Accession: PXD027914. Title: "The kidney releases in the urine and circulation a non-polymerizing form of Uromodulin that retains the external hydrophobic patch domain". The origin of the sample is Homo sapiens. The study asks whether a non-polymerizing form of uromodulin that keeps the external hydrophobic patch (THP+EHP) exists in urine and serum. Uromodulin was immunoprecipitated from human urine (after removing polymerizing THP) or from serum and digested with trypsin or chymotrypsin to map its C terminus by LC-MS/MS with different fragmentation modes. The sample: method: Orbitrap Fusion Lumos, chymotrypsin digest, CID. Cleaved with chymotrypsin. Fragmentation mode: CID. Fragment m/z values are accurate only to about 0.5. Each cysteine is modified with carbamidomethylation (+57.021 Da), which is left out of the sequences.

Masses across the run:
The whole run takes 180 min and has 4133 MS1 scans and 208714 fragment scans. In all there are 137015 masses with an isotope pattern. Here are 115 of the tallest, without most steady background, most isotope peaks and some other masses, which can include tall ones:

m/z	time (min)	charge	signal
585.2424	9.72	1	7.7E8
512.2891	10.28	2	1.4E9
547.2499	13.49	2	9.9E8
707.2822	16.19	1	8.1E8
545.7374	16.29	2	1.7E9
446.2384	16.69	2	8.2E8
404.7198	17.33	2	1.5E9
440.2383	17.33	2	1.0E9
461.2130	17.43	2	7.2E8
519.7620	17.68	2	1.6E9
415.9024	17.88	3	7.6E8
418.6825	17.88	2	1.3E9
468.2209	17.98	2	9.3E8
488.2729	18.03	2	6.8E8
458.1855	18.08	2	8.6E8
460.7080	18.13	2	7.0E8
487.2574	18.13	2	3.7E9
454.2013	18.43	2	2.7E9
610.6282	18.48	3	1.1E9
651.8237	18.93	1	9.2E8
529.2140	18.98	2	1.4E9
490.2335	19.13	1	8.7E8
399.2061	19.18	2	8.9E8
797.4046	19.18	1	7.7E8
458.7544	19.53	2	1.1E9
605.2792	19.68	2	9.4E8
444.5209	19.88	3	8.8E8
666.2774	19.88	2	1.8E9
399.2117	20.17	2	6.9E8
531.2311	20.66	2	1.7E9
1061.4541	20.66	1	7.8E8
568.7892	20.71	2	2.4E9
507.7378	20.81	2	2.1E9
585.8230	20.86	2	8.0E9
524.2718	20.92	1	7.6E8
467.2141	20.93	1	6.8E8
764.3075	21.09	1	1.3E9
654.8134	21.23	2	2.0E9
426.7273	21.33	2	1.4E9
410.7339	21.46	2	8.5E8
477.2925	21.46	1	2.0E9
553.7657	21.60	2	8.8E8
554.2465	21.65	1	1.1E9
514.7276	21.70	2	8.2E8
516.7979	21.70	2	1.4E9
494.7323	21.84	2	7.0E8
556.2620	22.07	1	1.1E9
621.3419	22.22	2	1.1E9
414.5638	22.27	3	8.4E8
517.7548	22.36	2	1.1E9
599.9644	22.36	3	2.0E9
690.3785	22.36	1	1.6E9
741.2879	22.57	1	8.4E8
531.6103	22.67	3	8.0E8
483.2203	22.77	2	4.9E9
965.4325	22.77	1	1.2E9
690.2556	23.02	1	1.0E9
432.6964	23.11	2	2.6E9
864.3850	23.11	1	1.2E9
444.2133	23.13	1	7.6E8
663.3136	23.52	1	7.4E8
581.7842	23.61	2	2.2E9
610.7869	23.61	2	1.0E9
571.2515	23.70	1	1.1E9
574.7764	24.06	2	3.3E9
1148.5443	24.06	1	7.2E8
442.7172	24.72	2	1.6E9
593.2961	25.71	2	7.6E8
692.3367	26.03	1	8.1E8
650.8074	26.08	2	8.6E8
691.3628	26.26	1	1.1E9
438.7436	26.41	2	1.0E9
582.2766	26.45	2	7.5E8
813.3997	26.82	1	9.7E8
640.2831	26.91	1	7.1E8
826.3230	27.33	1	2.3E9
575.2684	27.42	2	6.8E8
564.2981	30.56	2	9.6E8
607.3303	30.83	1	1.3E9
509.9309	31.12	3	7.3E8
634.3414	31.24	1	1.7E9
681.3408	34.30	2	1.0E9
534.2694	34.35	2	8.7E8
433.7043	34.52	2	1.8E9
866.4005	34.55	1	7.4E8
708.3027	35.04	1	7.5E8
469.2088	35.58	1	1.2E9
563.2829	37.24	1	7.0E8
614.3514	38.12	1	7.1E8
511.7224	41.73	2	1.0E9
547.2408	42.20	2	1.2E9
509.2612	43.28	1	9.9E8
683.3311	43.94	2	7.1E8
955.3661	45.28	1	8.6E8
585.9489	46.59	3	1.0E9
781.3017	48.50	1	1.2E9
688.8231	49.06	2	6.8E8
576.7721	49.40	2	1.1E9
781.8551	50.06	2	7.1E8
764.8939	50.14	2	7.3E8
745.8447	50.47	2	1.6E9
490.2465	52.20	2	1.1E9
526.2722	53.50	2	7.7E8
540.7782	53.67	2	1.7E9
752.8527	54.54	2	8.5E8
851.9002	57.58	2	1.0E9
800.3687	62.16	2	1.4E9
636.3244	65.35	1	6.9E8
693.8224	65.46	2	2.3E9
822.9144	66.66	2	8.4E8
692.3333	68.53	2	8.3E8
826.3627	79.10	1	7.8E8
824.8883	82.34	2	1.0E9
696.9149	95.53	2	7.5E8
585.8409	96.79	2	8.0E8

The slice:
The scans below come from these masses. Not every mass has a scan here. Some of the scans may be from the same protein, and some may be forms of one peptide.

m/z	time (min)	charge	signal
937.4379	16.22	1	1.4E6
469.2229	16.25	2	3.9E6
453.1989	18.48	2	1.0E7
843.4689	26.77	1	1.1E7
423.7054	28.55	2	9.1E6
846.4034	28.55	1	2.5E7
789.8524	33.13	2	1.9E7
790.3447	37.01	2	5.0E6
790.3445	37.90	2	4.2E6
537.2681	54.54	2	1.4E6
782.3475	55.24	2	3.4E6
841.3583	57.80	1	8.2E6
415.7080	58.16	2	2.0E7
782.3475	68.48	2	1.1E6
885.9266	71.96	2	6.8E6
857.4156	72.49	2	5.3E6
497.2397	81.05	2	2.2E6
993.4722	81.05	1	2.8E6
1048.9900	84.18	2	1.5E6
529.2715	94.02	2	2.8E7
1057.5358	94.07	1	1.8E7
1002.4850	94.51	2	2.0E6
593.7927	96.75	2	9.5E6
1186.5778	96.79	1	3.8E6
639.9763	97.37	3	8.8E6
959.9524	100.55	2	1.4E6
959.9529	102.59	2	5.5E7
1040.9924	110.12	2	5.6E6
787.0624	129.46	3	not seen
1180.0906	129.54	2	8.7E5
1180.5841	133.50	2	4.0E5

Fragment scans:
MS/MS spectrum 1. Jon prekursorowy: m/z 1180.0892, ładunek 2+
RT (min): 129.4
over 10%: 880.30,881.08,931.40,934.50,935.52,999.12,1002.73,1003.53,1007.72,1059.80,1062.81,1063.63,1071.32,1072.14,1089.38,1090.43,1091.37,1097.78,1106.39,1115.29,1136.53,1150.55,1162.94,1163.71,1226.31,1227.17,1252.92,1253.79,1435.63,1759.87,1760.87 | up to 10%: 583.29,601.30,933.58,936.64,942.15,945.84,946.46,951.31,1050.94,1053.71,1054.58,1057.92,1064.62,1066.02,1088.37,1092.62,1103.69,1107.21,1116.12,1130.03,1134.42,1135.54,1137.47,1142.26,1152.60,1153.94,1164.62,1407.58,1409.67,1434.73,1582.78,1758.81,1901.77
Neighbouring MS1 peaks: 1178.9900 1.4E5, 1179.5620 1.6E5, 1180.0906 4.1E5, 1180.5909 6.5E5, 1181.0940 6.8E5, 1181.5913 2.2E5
Peak assignments:
ion	m/z
y8+	934.50
y12+	1434.73
y15+	1758.81
y15++	880.30
y17++	1002.73
b5+	601.30
b18++	1071.32
b5-H2O+	583.29
b10-H2O+	1150.55
b12-H2O+	1407.58
Putative IDs:
* EILNMPNLNEEQRNGFIQSL (90%)

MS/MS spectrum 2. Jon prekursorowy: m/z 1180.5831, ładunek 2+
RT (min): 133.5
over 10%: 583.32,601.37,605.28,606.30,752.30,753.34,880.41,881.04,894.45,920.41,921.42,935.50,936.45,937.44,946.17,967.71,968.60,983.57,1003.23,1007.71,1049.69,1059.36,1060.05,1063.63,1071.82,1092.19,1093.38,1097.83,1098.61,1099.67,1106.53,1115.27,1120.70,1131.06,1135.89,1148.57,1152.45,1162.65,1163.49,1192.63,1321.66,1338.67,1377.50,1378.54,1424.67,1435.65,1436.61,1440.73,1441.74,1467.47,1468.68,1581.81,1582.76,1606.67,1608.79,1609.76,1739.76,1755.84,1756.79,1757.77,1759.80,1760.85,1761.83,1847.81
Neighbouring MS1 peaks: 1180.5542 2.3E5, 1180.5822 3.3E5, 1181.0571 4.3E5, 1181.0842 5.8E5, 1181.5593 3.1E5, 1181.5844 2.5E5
Peak assignments:
ion	m/z
y8+	935.50
y9+	1063.63
y10+	1192.63
y11+	1321.66
y12+	1435.65
y15+	1759.80
y15++	880.41
y16++	946.17
y17++	1003.23
y18++	1059.36
b5+	601.37
b13+	1581.81
b17++	1007.71
b18++	1071.82
b19++	1115.27
b5-H2O+	583.32
y12+ 13C	1436.61
b13+ 13C	1582.76
Putative IDs:
* EILNMPNLNEEQRN[+0.9840]GFIQSL (90%)

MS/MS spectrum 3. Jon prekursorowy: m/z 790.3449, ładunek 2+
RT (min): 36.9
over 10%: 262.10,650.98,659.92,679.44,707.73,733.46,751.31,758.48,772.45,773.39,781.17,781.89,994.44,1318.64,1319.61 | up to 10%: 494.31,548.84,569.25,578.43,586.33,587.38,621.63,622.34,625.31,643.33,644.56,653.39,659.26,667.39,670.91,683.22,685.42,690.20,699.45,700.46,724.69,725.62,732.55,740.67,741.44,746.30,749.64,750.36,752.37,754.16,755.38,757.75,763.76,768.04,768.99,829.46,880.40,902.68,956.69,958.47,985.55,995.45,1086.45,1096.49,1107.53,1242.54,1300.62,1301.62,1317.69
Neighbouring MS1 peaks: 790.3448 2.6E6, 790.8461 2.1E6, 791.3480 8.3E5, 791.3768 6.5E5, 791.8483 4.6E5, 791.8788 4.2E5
Peak assignments:
ion	m/z
y4+	494.31
y5+	622.34
y6+	751.31
y7+	880.40
y8+	994.44
y9+	1107.53
y11+	1318.64
y11++	659.92
y12++	733.46
b2+	262.10
b5+	586.33
b7+	829.46
b8+	958.47
b9+	1086.45
b10+	1242.54
b11++	679.44
y11-H2O+	1300.62
y11-NH3+	1301.62
y11-H2O++	650.98
b5-NH3+	569.25
b6-NH3+	683.22
precursor-H2O++	781.17
b5+ 13C	587.38
y6+ 13C	752.37
y8+ 13C	995.45
y11+ 13C	1319.61
Putative IDs:
* NM[+15.9949]PNLNEEQRN[+0.9840]GF (98%)

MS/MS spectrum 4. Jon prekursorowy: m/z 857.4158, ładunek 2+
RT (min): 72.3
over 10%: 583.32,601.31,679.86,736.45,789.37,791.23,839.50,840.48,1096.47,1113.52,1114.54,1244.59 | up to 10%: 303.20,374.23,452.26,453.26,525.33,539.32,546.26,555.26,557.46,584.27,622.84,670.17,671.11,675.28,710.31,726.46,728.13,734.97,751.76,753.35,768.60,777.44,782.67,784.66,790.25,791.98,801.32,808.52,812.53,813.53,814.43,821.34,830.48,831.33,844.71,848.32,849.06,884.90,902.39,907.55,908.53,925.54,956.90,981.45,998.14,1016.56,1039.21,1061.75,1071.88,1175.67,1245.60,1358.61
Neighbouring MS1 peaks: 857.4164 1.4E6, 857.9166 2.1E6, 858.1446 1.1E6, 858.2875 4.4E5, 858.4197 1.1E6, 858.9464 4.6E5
Against scan 1, this peptide measures about 645.35 Da lighter. Recurring here: scan 1's b5+. Moved by the same mass, divided by the ion's charge: scan 1's y12+ to 789.37 (y6+ here), y15+ to 1113.52 (y9+ here), y15++ to 557.46 (y9++ here), y17++ to 679.86 (y11++ here).
Peak assignments:
ion	m/z
y4+	546.26
y5+	675.28
y6+	789.37
y7+	902.39
y8+	1016.56
y9+	1113.52
y9++	557.46
y10+	1244.59
y10++	622.84
y11+	1358.61
y11++	679.86
y12++	736.45
b5+	601.31
b7+	812.53
b8+	925.54
y9-NH3+	1096.47
b4-H2O+	452.26
b5-H2O+	583.32
b8-H2O+	907.55
precursor-H2O++	848.32
y6+ 13C	790.25
b7+ 13C	813.53
y9+ 13C	1114.54
y10+ 13C	1245.60
Putative IDs:
* EILNMPNLNEEQRN (99%)

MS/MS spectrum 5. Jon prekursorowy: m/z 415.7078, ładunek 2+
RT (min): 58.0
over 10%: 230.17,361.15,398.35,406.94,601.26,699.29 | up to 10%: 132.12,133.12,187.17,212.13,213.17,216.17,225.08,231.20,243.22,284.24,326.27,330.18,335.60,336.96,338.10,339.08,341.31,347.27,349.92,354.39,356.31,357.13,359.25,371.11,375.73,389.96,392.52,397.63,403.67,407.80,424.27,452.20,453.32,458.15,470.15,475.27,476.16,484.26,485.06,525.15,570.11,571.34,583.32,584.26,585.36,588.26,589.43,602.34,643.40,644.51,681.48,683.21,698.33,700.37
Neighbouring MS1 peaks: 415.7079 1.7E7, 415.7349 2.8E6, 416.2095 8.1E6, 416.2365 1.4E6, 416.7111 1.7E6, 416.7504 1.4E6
Against scan 4, this peptide measures about 883.42 Da lighter. Shared peaks include scan 4's b5+. Moved by the same mass: scan 4's y9+ to 230.17 (y2+ here), y10+ to 361.15 (y3+ here), y11+ to 475.27 (y4+ here).
Peak assignments:
ion	m/z
y2+	230.17
y3+	361.15
y4+	475.27
y5+	588.26
b2+	243.22
b3+	356.31
b4+	470.15
b5+	601.26
b6+	698.33
y2-NH3+	213.17
y4-NH3+	458.15
y5-NH3+	571.34
b4-H2O+	452.20
b5-H2O+	583.32
b5-NH3+	584.26
precursor-H2O++	406.94
y4+ 13C	476.16
b5-NH3+ 13C	585.36
y5+ 13C	589.43
b5+ 13C	602.34
Putative IDs:
* EILNMPN (99%)

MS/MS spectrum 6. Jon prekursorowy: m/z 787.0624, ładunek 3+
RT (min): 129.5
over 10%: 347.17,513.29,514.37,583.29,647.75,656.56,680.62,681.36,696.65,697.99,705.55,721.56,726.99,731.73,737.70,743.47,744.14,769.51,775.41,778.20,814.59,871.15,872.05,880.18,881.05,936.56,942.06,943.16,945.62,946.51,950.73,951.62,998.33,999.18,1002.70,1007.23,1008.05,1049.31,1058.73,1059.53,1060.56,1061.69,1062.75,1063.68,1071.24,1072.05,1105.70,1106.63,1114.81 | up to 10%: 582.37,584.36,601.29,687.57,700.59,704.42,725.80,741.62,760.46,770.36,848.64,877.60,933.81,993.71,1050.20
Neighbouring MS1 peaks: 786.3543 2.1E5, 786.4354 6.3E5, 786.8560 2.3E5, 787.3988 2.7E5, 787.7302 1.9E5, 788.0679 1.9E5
Same neutral mass as scan 1, at another charge and at about the same time. Shared peaks include that scan's b5+, b18++, y15++ and y17++.
Peak assignments:
ion	m/z
y3+	347.17
y7+	778.20
y9+	1062.75
y15++	880.18
y16++	945.62
y17++	1002.70
b5+	601.29
b14++	848.64
b16++	950.73
b17++	1007.23
b18++	1071.24
b19++	1114.81
y7-H2O+	760.46
b5-H2O+	583.29
b6-NH3+	681.36
b19-H2O++	1105.70
y9+ 13C	1063.68
Putative IDs:
* EILNMPNLNEEQRNGFIQSL (99%)

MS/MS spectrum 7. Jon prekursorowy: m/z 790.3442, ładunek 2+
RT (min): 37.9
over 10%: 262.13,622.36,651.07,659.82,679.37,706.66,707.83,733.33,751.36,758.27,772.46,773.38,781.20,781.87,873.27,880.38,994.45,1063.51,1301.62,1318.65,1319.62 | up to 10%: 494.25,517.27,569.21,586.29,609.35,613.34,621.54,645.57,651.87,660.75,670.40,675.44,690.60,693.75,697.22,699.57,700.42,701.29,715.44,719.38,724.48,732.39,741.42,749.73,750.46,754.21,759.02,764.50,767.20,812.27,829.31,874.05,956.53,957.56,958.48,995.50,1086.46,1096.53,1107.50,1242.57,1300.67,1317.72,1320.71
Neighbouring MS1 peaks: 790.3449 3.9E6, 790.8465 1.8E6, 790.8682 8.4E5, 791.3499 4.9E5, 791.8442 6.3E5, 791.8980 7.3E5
Same precursor as scan 3. The peaks in common include scan 3's y4+, y5+, y6+, y7+, y8+, y9+, y11+ and y11++.
Peak assignments:
ion	m/z
y4+	494.25
y5+	622.36
y6+	751.36
y7+	880.38
y8+	994.45
y9+	1107.50
y11+	1318.65
y11++	659.82
b2+	262.13
b5+	586.29
b7+	829.31
b8+	958.48
b9+	1086.46
b10+	1242.57
b11++	679.37
b12++	707.83
y11-H2O+	1300.67
y11-NH3+	1301.62
y11-H2O++	651.07
b5-NH3+	569.21
b7-NH3+	812.27
y6-H2O+ or y12++	733.33
precursor-H2O++	781.20
y8+ 13C	995.50
y11+ 13C	1319.62
Putative IDs:
* NM[+15.9949]PNLNEEQRN[+0.9840]GF (98%)

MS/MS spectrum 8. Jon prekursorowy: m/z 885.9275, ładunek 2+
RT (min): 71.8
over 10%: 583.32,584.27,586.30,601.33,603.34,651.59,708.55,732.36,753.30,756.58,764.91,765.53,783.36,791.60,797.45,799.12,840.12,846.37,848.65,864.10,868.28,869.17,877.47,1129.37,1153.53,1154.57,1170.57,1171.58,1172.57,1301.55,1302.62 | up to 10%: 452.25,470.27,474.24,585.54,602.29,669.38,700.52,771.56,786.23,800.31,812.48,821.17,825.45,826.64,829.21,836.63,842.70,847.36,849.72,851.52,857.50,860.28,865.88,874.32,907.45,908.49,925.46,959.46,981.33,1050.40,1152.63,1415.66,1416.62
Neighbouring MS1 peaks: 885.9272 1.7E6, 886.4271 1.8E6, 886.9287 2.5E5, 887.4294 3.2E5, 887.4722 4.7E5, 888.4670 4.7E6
Against scan 4, the neutral mass is about 57.02 Da heavier. The peaks in common include that scan's b5+, b7+ and b8+. Moved by the same mass: that scan's y4+ to 603.34 (y5+ here), y5+ to 732.36 (y6+ here), y6+ to 846.37 (y7+ here), y7+ to 959.46 (y8+ here), y9+ to 1170.57 (y10+ here).
Peak assignments:
ion	m/z
y4+	474.24
y5+	603.34
y6+	732.36
y7+	846.37
y8+	959.46
y10+	1170.57
y11+	1301.55
y11++	651.59
y12+	1415.66
y12++	708.55
y13++	764.91
b4+	470.27
b5+	601.33
b7+	812.48
b8+	925.46
b13++	791.60
b14++	848.65
y10-H2O+	1152.63
y10-NH3+	1153.53
b4-H2O+	452.25
b5-H2O+	583.32
b8-H2O+	907.45
b8-NH3+	908.49
b5+ 13C	602.29
y7+ 13C	847.36
y10-NH3+ 13C	1154.57
y10+ 13C	1171.58
y11+ 13C	1302.62
Putative IDs:
* EILNMPNLNEEQRNG (99%)

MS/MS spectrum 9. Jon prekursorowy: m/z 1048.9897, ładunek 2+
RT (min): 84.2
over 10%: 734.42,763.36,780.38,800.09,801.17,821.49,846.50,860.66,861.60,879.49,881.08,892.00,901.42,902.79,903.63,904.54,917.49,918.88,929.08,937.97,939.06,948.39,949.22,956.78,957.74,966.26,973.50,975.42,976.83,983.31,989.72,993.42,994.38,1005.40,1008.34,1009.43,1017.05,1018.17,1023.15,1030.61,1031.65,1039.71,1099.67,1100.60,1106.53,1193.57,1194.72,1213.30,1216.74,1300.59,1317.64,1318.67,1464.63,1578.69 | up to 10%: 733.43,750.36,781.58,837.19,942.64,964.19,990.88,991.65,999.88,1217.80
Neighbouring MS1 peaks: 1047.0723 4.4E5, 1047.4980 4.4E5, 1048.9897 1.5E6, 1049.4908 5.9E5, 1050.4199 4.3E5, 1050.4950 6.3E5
Peak assignments:
ion	m/z
y6+	750.36
y7+	879.49
y8+	993.42
y9+	1106.53
y11+	1317.64
y12+	1464.63
y13+	1578.69
y14++	846.50
b6+	780.38
b16++	966.26
y8-H2O+	975.42
y11-NH3+	1300.59
b6-NH3+	763.36
b8-H2O+	973.50
b6+ 13C	781.58
y11+ 13C	1318.67
Putative IDs:
* YEILNM[+15.9949]PNLNEEQRNGF (99%)

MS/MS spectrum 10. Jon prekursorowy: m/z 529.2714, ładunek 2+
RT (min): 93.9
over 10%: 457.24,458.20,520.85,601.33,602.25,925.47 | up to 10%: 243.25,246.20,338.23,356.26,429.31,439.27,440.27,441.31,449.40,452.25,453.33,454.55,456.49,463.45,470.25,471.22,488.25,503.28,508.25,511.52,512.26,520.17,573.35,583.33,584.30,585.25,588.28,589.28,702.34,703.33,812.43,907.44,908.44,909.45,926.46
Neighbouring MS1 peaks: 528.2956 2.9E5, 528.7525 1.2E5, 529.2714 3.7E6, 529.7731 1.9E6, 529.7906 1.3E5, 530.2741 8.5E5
Against scan 5, this peptide measures about 227.13 Da heavier. The peaks in common include scan 5's b3+, b4+ and b5+. Moved by the same mass: scan 5's b6+ to 925.47 (b8+ here), y2+ to 457.24 (y4+ here), y3+ to 588.28 (y5+ here), y4+ to 702.34 (y6+ here).
Peak assignments:
ion	m/z
y2+	246.20
y4+	457.24
y5+	588.28
y6+	702.34
b3+	356.26
b4+	470.25
b5+	601.33
b7+	812.43
b8+	925.47
y4-NH3+	440.27
b5-H2O+	583.33
b5-NH3+	584.30
b8-H2O+	907.44
b8-NH3+	908.44
a5+	573.35
y4-NH3+ 13C	441.31
y4+ 13C	458.20
b4+ 13C	471.22
b5-NH3+ 13C	585.25
y5+ 13C	589.28
b5+ 13C	602.25
y6+ 13C	703.33
b8-NH3+ 13C	909.45
b8+ 13C	926.46
Putative IDs:
* EILNMPNLN (99%)

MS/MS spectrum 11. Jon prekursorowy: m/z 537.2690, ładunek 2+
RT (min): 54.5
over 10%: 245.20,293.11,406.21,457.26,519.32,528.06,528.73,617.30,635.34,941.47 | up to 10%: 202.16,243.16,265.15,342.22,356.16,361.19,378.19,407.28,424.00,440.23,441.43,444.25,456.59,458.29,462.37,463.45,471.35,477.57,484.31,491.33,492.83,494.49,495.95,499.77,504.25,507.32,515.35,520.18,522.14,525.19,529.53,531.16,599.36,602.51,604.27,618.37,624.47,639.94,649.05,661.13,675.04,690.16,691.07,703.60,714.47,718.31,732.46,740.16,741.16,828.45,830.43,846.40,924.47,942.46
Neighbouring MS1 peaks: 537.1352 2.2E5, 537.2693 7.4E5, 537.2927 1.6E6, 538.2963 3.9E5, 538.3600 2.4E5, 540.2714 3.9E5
Against scan 10, the neutral mass is about 16.00 Da heavier. Recurring here: scan 10's b3+ and y4+. Moved by the same mass: scan 10's b5+ to 617.30, b8+ to 941.47, y6+ to 718.31.
Peak assignments:
ion	m/z
y4+	457.26
y6+	718.31
b2+	243.16
b3+	356.16
b5+	617.30
b6+	714.47
b8+	941.47
y3-H2O+	342.22
y4-NH3+	440.23
b5-H2O+	599.36
precursor-H2O++	528.06
y4+ 13C	458.29
b5+ 13C	618.37
b8+ 13C	942.46
Putative IDs:
* EILNM[+15.9949]PNLN (99%)

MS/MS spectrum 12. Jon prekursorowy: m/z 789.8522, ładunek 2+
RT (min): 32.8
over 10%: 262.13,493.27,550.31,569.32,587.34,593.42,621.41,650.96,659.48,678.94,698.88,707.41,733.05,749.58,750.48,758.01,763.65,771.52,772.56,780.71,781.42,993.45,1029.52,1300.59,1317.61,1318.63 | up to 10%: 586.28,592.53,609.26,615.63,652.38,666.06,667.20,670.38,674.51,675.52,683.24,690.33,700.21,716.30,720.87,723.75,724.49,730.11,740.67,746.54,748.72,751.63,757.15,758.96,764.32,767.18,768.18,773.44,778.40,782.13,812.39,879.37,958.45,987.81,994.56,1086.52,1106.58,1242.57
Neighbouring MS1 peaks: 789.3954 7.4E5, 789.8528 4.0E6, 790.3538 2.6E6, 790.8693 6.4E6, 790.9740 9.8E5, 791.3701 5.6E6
Relative to scan 7, this peptide measures about 0.98 Da lighter. The peaks in common include that scan's b2+, b5+, b8+, b9+, b10+, b11++, b12++ and y11++.
Peak assignments:
ion	m/z
y4+	493.27
y5+	621.41
y7+	879.37
y8+	993.45
y9+	1106.58
y11+	1317.61
y11++	659.48
y12++	733.05
b2+	262.13
b5+	586.28
b6+	700.21
b8+	958.45
b9+	1086.52
b10+	1242.57
b11++	678.94
b12++	707.41
y11-NH3+	1300.59
b5-NH3+	569.32
b6-NH3+	683.24
b7-NH3+	812.39
precursor-H2O++	780.71
y8+ 13C	994.56
y11+ 13C	1318.63
Putative IDs:
* NM[+15.9949]PNLNEEQRNGF (99%)

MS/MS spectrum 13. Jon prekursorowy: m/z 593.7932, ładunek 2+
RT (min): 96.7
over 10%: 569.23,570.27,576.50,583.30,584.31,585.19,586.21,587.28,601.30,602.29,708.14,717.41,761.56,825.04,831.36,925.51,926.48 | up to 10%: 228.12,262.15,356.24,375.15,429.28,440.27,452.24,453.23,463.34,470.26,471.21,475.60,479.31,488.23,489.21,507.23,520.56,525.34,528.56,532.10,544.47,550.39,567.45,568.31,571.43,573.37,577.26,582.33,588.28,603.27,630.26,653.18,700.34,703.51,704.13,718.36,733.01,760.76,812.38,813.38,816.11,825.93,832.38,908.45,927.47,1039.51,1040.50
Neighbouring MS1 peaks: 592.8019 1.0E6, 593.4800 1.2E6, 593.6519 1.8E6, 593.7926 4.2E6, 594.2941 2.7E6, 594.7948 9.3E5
Compared with scan 10, this peptide measures about 129.04 Da heavier. Recurring here: that scan's b3+, b4+, b5+, b7+ and b8+. Moved by the same mass: that scan's y2+ to 375.15 (y3+ here), y4+ to 586.21 (y5+ here), y5+ to 717.41 (y6+ here), y6+ to 831.36 (y7+ here).
Peak assignments:
ion	m/z
y2+	262.15
y3+	375.15
y4+	489.21
y5+	586.21
y6+	717.41
y7+	831.36
b3+	356.24
b4+	470.26
b5+	601.30
b7+	812.38
b8+	925.51
y5-H2O+	568.31
y5-NH3+	569.23
y6-NH3+	700.34
y9-NH3+	1040.50
b4-H2O+	452.24
b5-H2O+	583.30
b5-NH3+	584.31
b8-NH3+	908.45
y5+ 13C	587.28
y6+ 13C	718.36
Putative IDs:
* EILNMPNLNE (99%)

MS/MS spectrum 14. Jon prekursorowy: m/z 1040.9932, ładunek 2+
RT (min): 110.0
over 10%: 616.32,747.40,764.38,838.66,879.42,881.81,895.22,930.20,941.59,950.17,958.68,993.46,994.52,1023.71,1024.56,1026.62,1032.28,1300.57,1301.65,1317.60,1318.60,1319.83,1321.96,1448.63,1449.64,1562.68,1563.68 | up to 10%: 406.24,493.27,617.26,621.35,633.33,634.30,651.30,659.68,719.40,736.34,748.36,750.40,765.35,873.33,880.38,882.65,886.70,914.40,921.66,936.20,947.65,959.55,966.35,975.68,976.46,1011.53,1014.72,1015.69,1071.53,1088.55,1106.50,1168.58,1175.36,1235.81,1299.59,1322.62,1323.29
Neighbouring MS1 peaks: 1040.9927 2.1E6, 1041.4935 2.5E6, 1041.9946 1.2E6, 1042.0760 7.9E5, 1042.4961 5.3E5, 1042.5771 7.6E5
Against scan 9, this peptide measures about 15.99 Da lighter. The peaks in common include scan 9's y6+, y7+, y8+, y9+ and y11+. Moved by the same mass, divided by the ion's charge: that scan's b6+ to 764.38, b16++ to 958.68, y12+ to 1448.63, y13+ to 1562.68, y14++ to 838.66.
Peak assignments:
ion	m/z
y4+	493.27
y5+	621.35
y6+	750.40
y7+	879.42
y8+	993.46
y9+	1106.50
y11+	1317.60
y12+	1448.63
y13+	1562.68
y14++	838.66
y15++	895.22
b3+	406.24
b5+	633.33
b6+	764.38
b16++	958.68
y11-H2O+	1299.59
y11-NH3+	1300.57
b5-NH3+	616.32
b6-NH3+	747.40
b9-NH3+	1071.53
a6+	736.34
precursor-H2O++	1032.28
b5-NH3+ 13C	617.26
b6-NH3+ 13C	748.36
b6+ 13C	765.35
y7+ 13C	880.38
y8+ 13C	994.52
y11-NH3+ 13C	1301.65
y11+ 13C	1318.60
y12+ 13C	1449.64
Putative IDs:
* YEILNMPNLNEEQRNGF (99%)

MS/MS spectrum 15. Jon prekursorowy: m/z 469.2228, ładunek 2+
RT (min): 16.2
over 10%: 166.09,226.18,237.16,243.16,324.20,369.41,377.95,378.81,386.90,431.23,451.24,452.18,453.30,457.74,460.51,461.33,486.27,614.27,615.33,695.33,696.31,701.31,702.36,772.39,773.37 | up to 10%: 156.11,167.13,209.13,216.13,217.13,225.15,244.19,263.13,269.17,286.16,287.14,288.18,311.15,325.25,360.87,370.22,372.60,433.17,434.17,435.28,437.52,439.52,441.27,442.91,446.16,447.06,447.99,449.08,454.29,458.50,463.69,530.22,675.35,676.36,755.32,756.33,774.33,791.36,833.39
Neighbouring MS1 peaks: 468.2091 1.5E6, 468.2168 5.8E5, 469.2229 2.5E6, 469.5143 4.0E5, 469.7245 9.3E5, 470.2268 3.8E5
Peak assignments:
ion	m/z
y1+	166.09
y2+	237.16
y3+	324.20
y4+	452.18
y6+	695.33
b2+	243.16
b4+	486.27
b5+	614.27
b6+	701.31
b7+	772.39
b7++	386.90
y4-H2O+	434.17
b2-H2O+	225.15
b2-NH3+	226.18
b7-NH3+	755.32
precursor-H2O++	460.51
y4+ 13C	453.30
b5+ 13C	615.33
y6+ 13C	696.31
b6+ 13C	702.36
b7-NH3+ 13C	756.33
b7+ 13C	773.37
Putative IDs:
* NKDQQSAF (99%)

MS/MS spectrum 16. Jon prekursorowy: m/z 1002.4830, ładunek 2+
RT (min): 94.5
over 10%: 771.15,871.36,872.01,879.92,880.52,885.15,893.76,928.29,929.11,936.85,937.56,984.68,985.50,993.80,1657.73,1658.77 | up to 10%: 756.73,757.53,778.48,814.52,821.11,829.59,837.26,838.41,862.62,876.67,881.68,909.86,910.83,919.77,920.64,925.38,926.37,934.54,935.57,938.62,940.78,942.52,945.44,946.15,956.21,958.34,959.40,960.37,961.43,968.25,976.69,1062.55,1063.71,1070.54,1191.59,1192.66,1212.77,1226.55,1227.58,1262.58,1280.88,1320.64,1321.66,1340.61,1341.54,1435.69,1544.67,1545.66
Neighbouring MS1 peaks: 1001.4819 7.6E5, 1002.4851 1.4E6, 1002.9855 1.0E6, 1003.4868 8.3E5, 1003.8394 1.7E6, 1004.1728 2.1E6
Against scan 1, the neutral mass is about 355.21 Da lighter. Shared peaks include that scan's y8+ and y15++. Shifted by that mass, divided by the ion's charge: that scan's b18++ to 893.76 (b15++ here).
Peak assignments:
ion	m/z
y7+	778.48
y8+	934.54
y9+	1062.55
y10+	1191.59
y11+	1320.64
y15++	879.92
y16++	945.44
b8+	942.52
b9+	1070.54
b10+	1226.55
b11+	1340.61
b13+	1544.67
b14+	1657.73
b15++	893.76
b8-NH3+	925.38
precursor-H2O++	993.80
y9+ 13C	1063.71
y10+ 13C	1192.66
b10+ 13C	1227.58
y11+ 13C	1321.66
b13+ 13C	1545.66
b14+ 13C	1658.77
Putative IDs:
* NMPNLNEEQRNGFIQSL (99%)

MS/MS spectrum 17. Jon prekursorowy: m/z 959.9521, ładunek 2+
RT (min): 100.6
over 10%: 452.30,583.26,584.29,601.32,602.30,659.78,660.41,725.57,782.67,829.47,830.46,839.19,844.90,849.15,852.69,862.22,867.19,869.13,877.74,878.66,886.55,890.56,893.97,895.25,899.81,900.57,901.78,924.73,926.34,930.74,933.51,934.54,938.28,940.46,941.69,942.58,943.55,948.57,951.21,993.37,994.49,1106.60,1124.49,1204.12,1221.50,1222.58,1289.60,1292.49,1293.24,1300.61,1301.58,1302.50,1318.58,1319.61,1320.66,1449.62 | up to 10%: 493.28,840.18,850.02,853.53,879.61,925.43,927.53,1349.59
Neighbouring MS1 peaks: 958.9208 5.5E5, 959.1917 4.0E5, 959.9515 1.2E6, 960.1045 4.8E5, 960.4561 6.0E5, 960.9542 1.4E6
Against scan 2, the neutral mass is about 441.26 Da lighter. The peaks in common include scan 2's b5+. Shifted by that mass, divided by the ion's charge: scan 2's y15+ to 1318.58 (y11+ here), y15++ to 659.78 (y11++ here), y16++ to 725.57 (y12++ here), y17++ to 782.67 (y13++ here), y18++ to 839.19 (y14++ here).
Peak assignments:
ion	m/z
y4+	493.28
y8+	993.37
y9+	1106.60
y10+	1221.50
y11+	1318.58
y11++	659.78
y12+	1449.62
y12++	725.57
y13++	782.67
y14++	839.19
b5+	601.32
b8+	926.34
y11-H2O+	1300.61
y11-NH3+	1301.58
b4-H2O+	452.30
b5-H2O+	583.26
precursor-H2O++	951.21
b5+ 13C	602.30
b8+ 13C	927.53
y10+ 13C	1222.58
y11-NH3+ 13C	1302.50
y11+ 13C	1319.61
Putative IDs:
* EILNMPN[+0.9840]LNEEQRNGF (85%)
* EILNMPNLN[+0.9840]EEQRNGF (15%)

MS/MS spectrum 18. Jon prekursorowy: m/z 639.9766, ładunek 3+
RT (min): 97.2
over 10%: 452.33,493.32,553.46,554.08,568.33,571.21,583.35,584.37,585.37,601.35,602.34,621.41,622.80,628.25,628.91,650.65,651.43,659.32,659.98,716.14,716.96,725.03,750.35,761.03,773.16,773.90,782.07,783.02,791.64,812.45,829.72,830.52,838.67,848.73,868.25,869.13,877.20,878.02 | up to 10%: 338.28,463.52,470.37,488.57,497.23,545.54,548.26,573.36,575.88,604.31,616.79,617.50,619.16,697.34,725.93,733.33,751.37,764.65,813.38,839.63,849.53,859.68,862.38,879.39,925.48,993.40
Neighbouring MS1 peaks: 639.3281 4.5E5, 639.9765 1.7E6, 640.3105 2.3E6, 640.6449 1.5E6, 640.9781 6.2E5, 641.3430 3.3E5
Against scan 17, the neutral mass is about 0.98 Da lighter. Shared peaks include scan 17's b5+, y4+, y8+ and y11++.
Peak assignments:
ion	m/z
y4+	493.32
y5+	621.41
y6+	750.35
y7+	879.39
y8+	993.40
y8++	497.23
y9++	554.08
y11++	659.32
y12++	725.03
y13++	782.07
y14++	838.67
b4+	470.37
b5+	601.35
b7+	812.45
b8+	925.48
b8++	463.52
b13++	791.64
b14++	848.73
b15++	877.20
y5-NH3+	604.31
y6-NH3+	733.33
y7-NH3+	862.38
b3-H2O+	338.28
b4-H2O+	452.33
b5-H2O+	583.35
b10-H2O++	575.88
b5+ 13C	602.34
y6+ 13C	751.37
b7+ 13C	813.38
Putative IDs:
* EILNMPNLNEEQRNGF (99%)

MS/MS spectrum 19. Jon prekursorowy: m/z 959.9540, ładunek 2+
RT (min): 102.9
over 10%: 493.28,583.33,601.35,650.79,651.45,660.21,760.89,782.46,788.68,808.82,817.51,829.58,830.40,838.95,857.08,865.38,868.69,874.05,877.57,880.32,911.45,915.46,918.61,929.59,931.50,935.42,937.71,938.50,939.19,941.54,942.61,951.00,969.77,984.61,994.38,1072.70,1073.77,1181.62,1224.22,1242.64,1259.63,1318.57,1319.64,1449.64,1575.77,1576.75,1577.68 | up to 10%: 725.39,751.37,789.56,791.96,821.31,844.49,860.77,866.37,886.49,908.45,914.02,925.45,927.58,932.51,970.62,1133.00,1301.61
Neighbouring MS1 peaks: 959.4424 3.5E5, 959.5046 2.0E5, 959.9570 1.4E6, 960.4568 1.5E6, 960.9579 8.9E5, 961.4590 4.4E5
Same precursor as scan 17, but 2 min later. A modification may sit on another residue here, which would move the fragments between the two sites. The peaks in common include that scan's b5+, y11+, y11++, y12+, y12++ and y14++.
Peak assignments:
ion	m/z
y6+	751.37
y7+	880.32
y8+	994.38
y11+	1318.57
y11++	660.21
y12+	1449.64
y12++	725.39
y14++	838.95
b5+	601.35
b8+	925.45
b15++	877.57
y11-NH3+	1301.61
b5-H2O+	583.33
b8-NH3+	908.45
precursor-H2O++	951.00
y11+ 13C	1319.64
Putative IDs:
* EILNMPNLNEEQRN[+0.9840]GF (50%)
* EILNMPNLNEEQ[+0.9840]RNGF (30%)
* something unlisted (20%)

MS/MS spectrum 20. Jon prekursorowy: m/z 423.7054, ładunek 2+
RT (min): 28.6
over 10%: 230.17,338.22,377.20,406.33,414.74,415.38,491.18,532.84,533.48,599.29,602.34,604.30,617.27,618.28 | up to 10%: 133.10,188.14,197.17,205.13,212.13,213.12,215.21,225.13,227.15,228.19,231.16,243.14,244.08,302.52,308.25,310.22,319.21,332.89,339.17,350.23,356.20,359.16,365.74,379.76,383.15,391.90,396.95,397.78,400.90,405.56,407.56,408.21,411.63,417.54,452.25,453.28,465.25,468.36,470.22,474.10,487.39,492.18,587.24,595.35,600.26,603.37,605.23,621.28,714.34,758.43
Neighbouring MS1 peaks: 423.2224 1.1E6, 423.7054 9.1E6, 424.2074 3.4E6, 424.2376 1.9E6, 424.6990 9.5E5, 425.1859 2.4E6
Relative to scan 5, this peptide measures about 16.00 Da heavier. Recurring here: that scan's b2+, b3+, b4+ and y2+. Shifted by that mass: scan 5's b5+ to 617.27, b6+ to 714.34, y3+ to 377.20, y4+ to 491.18, y5+ to 604.30.
Peak assignments:
ion	m/z
y1+	133.10
y2+	230.17
y3+	377.20
y4+	491.18
y5+	604.30
b2+	243.14
b3+	356.20
b4+	470.22
b5+	617.27
b6+	714.34
y2-H2O+	212.13
y2-NH3+	213.12
y3-H2O+	359.16
y5-NH3+	587.24
b2-H2O+	225.13
b3-H2O+	338.22
b4-H2O+	452.25
b5-H2O+	599.29
a2+	215.21
precursor-H2O++	414.74
y4+ 13C	492.18
y5+ 13C	605.23
b5+ 13C	618.28
Putative IDs:
* EILNM[+15.9949]PN (99%)

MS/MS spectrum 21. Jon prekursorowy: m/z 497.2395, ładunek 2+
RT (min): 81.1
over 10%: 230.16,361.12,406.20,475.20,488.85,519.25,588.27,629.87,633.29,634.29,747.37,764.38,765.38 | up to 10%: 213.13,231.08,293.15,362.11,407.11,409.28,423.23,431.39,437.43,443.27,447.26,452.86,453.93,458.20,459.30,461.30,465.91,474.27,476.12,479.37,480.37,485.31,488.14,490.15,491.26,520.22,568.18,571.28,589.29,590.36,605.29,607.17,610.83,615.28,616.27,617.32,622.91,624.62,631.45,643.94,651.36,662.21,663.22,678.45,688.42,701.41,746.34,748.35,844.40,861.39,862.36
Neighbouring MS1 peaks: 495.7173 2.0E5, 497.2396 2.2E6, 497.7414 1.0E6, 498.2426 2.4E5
Against scan 5, the neutral mass is about 163.06 Da heavier. The peaks in common include scan 5's y2+, y3+, y4+ and y5+. Moved by the same mass: that scan's b2+ to 406.20 (b3+ here), b3+ to 519.25 (b4+ here), b4+ to 633.29 (b5+ here), b5+ to 764.38 (b6+ here), b6+ to 861.39 (b7+ here).
Peak assignments:
ion	m/z
y2+	230.16
y3+	361.12
y4+	475.20
y5+	588.27
y6+	701.41
b2+	293.15
b3+	406.20
b4+	519.25
b5+	633.29
b6+	764.38
b7+	861.39
y2-NH3+	213.13
y4-NH3+	458.20
y5-NH3+	571.28
b5-H2O+	615.28
b5-NH3+	616.27
b6-NH3+	747.37
a4+	491.26
a5+	605.29
precursor-H2O++	488.14
y3+ 13C	362.11
b3+ 13C	407.11
y4-NH3+ 13C	459.30
y4+ 13C	476.12
b4+ 13C	520.22
y5+ 13C	589.29
b5-NH3+ 13C	617.32
b5+ 13C	634.29
b6-NH3+ 13C	748.35
b6+ 13C	765.38
b7+ 13C	862.36
Putative IDs:
* YEILNMPN (99%)

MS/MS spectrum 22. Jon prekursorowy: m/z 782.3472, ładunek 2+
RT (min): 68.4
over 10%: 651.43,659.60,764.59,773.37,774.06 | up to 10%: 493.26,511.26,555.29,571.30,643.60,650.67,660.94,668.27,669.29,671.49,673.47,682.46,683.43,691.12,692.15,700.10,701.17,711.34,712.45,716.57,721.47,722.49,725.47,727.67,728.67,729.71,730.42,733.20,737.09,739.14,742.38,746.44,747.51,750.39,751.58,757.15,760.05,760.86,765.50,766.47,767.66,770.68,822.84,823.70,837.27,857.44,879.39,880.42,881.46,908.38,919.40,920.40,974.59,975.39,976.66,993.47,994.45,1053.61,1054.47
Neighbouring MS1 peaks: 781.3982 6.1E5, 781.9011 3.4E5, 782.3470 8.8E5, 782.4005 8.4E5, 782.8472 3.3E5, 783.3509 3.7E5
Compared with scan 17, the neutral mass is about 355.21 Da lighter. The peaks in common include scan 17's y4+, y8+ and y11++. Shifted by that mass: that scan's b8+ to 571.30 (b5+ here).
Peak assignments:
ion	m/z
y4+	493.26
y6+	750.39
y7+	879.39
y8+	993.47
y11++	659.60
b5+	571.30
y11-H2O++	650.67
b6-NH3+	668.27
b9-NH3+	1054.47
precursor-H2O++	773.37
y8+ 13C	994.45
Putative IDs:
* NMPN[+0.9840]LNEEQRNGF (80%)
* N[+0.9840]MPNLNEEQRNGF (10%)

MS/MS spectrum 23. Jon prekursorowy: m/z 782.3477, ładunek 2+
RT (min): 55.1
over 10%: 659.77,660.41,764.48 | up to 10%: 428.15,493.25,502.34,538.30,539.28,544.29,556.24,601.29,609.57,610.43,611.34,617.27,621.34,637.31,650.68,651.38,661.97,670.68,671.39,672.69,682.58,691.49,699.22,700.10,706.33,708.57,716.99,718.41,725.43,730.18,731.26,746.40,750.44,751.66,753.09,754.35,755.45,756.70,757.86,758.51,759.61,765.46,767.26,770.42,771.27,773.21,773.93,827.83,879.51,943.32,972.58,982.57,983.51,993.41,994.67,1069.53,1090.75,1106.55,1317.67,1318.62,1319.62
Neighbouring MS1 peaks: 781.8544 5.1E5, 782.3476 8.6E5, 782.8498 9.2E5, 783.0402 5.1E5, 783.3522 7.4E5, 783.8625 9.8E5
Against scan 3, this peptide measures about 15.99 Da lighter. The peaks in common include scan 3's y11+ and y11++. Shifted by that mass, divided by the ion's charge: scan 3's y12++ to 725.43.
Peak assignments:
ion	m/z
y4+	493.25
y5+	621.34
y6+	750.44
y8+	993.41
y9+	1106.55
y11+	1318.62
y11++	659.77
y12++	725.43
b8+	943.32
precursor-H2O++	773.21
y11+ 13C	1319.62
Putative IDs:
* NMPN[+0.9840]LNEEQRNGF (95%)

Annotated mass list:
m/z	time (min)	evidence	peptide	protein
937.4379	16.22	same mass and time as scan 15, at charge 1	NKDQQSAF	spa of Staphylococcus aureus, a contaminant
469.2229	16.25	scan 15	NKDQQSAF	spa of Staphylococcus aureus, a contaminant
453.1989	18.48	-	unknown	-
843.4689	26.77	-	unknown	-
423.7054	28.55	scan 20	EILNM[+15.9949]PN	spa of Staphylococcus aureus, a contaminant
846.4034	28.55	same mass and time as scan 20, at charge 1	EILNM[+15.9949]PN	spa of Staphylococcus aureus, a contaminant
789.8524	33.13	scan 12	NM[+15.9949]PNLNEEQRNGF	spa of Staphylococcus aureus, a contaminant
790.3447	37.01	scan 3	NM[+15.9949]PNLNEEQRN[+0.9840]GF	spa of Staphylococcus aureus, a contaminant
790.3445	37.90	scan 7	NM[+15.9949]PNLNEEQRN[+0.9840]GF	spa of Staphylococcus aureus, a contaminant
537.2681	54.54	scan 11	EILNM[+15.9949]PNLN	spa of Staphylococcus aureus, a contaminant
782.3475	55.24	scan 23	NMPN[+0.9840]LNEEQRNGF	spa of Staphylococcus aureus, a contaminant
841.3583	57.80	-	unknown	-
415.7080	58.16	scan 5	EILNMPN	spa of Staphylococcus aureus, a contaminant
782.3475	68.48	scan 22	NMPN[+0.9840]LNEEQRNGF (site uncertain)	spa of Staphylococcus aureus, a contaminant
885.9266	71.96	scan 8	EILNMPNLNEEQRNG	spa of Staphylococcus aureus, a contaminant
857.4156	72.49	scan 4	EILNMPNLNEEQRN	spa of Staphylococcus aureus, a contaminant
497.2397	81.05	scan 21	YEILNMPN	spa of Staphylococcus aureus, a contaminant
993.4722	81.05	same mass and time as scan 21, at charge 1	YEILNMPN	spa of Staphylococcus aureus, a contaminant
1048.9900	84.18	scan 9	YEILNM[+15.9949]PNLNEEQRNGF	spa of Staphylococcus aureus, a contaminant
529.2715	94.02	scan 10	EILNMPNLN	spa of Staphylococcus aureus, a contaminant
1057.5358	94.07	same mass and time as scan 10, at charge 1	EILNMPNLN	spa of Staphylococcus aureus, a contaminant
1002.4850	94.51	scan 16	NMPNLNEEQRNGFIQSL	spa of Staphylococcus aureus, a contaminant
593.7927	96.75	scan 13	EILNMPNLNE	spa of Staphylococcus aureus, a contaminant
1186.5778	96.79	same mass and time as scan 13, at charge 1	EILNMPNLNE	spa of Staphylococcus aureus, a contaminant
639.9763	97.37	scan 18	EILNMPNLNEEQRNGF	spa of Staphylococcus aureus, a contaminant
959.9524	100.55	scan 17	EILNMPN[+0.9840]LNEEQRNGF (site uncertain)	spa of Staphylococcus aureus, a contaminant
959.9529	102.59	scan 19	EILNMPNLNEEQRN[+0.9840]GF (site uncertain)	spa of Staphylococcus aureus, a contaminant
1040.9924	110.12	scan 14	YEILNMPNLNEEQRNGF	spa of Staphylococcus aureus, a contaminant
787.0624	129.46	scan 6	EILNMPNLNEEQRNGFIQSL	spa of Staphylococcus aureus, a contaminant
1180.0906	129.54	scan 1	EILNMPNLNEEQRNGFIQSL	spa of Staphylococcus aureus, a contaminant
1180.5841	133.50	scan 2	EILNMPNLNEEQRN[+0.9840]GFIQSL	spa of Staphylococcus aureus, a contaminant

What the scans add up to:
- Scans 1, 2, 3, 4, 5, 6, 7, 8, 9, 10, 11, 12, 13, 14, 15, 16, 17, 18, 19, 20, 21, 22 and 23: 12 peptides of Immunoglobulin G-binding protein A (spa, P38507, Staphylococcus aureus), a common contaminant. These scans cover residues 101-129 of its 508 residues.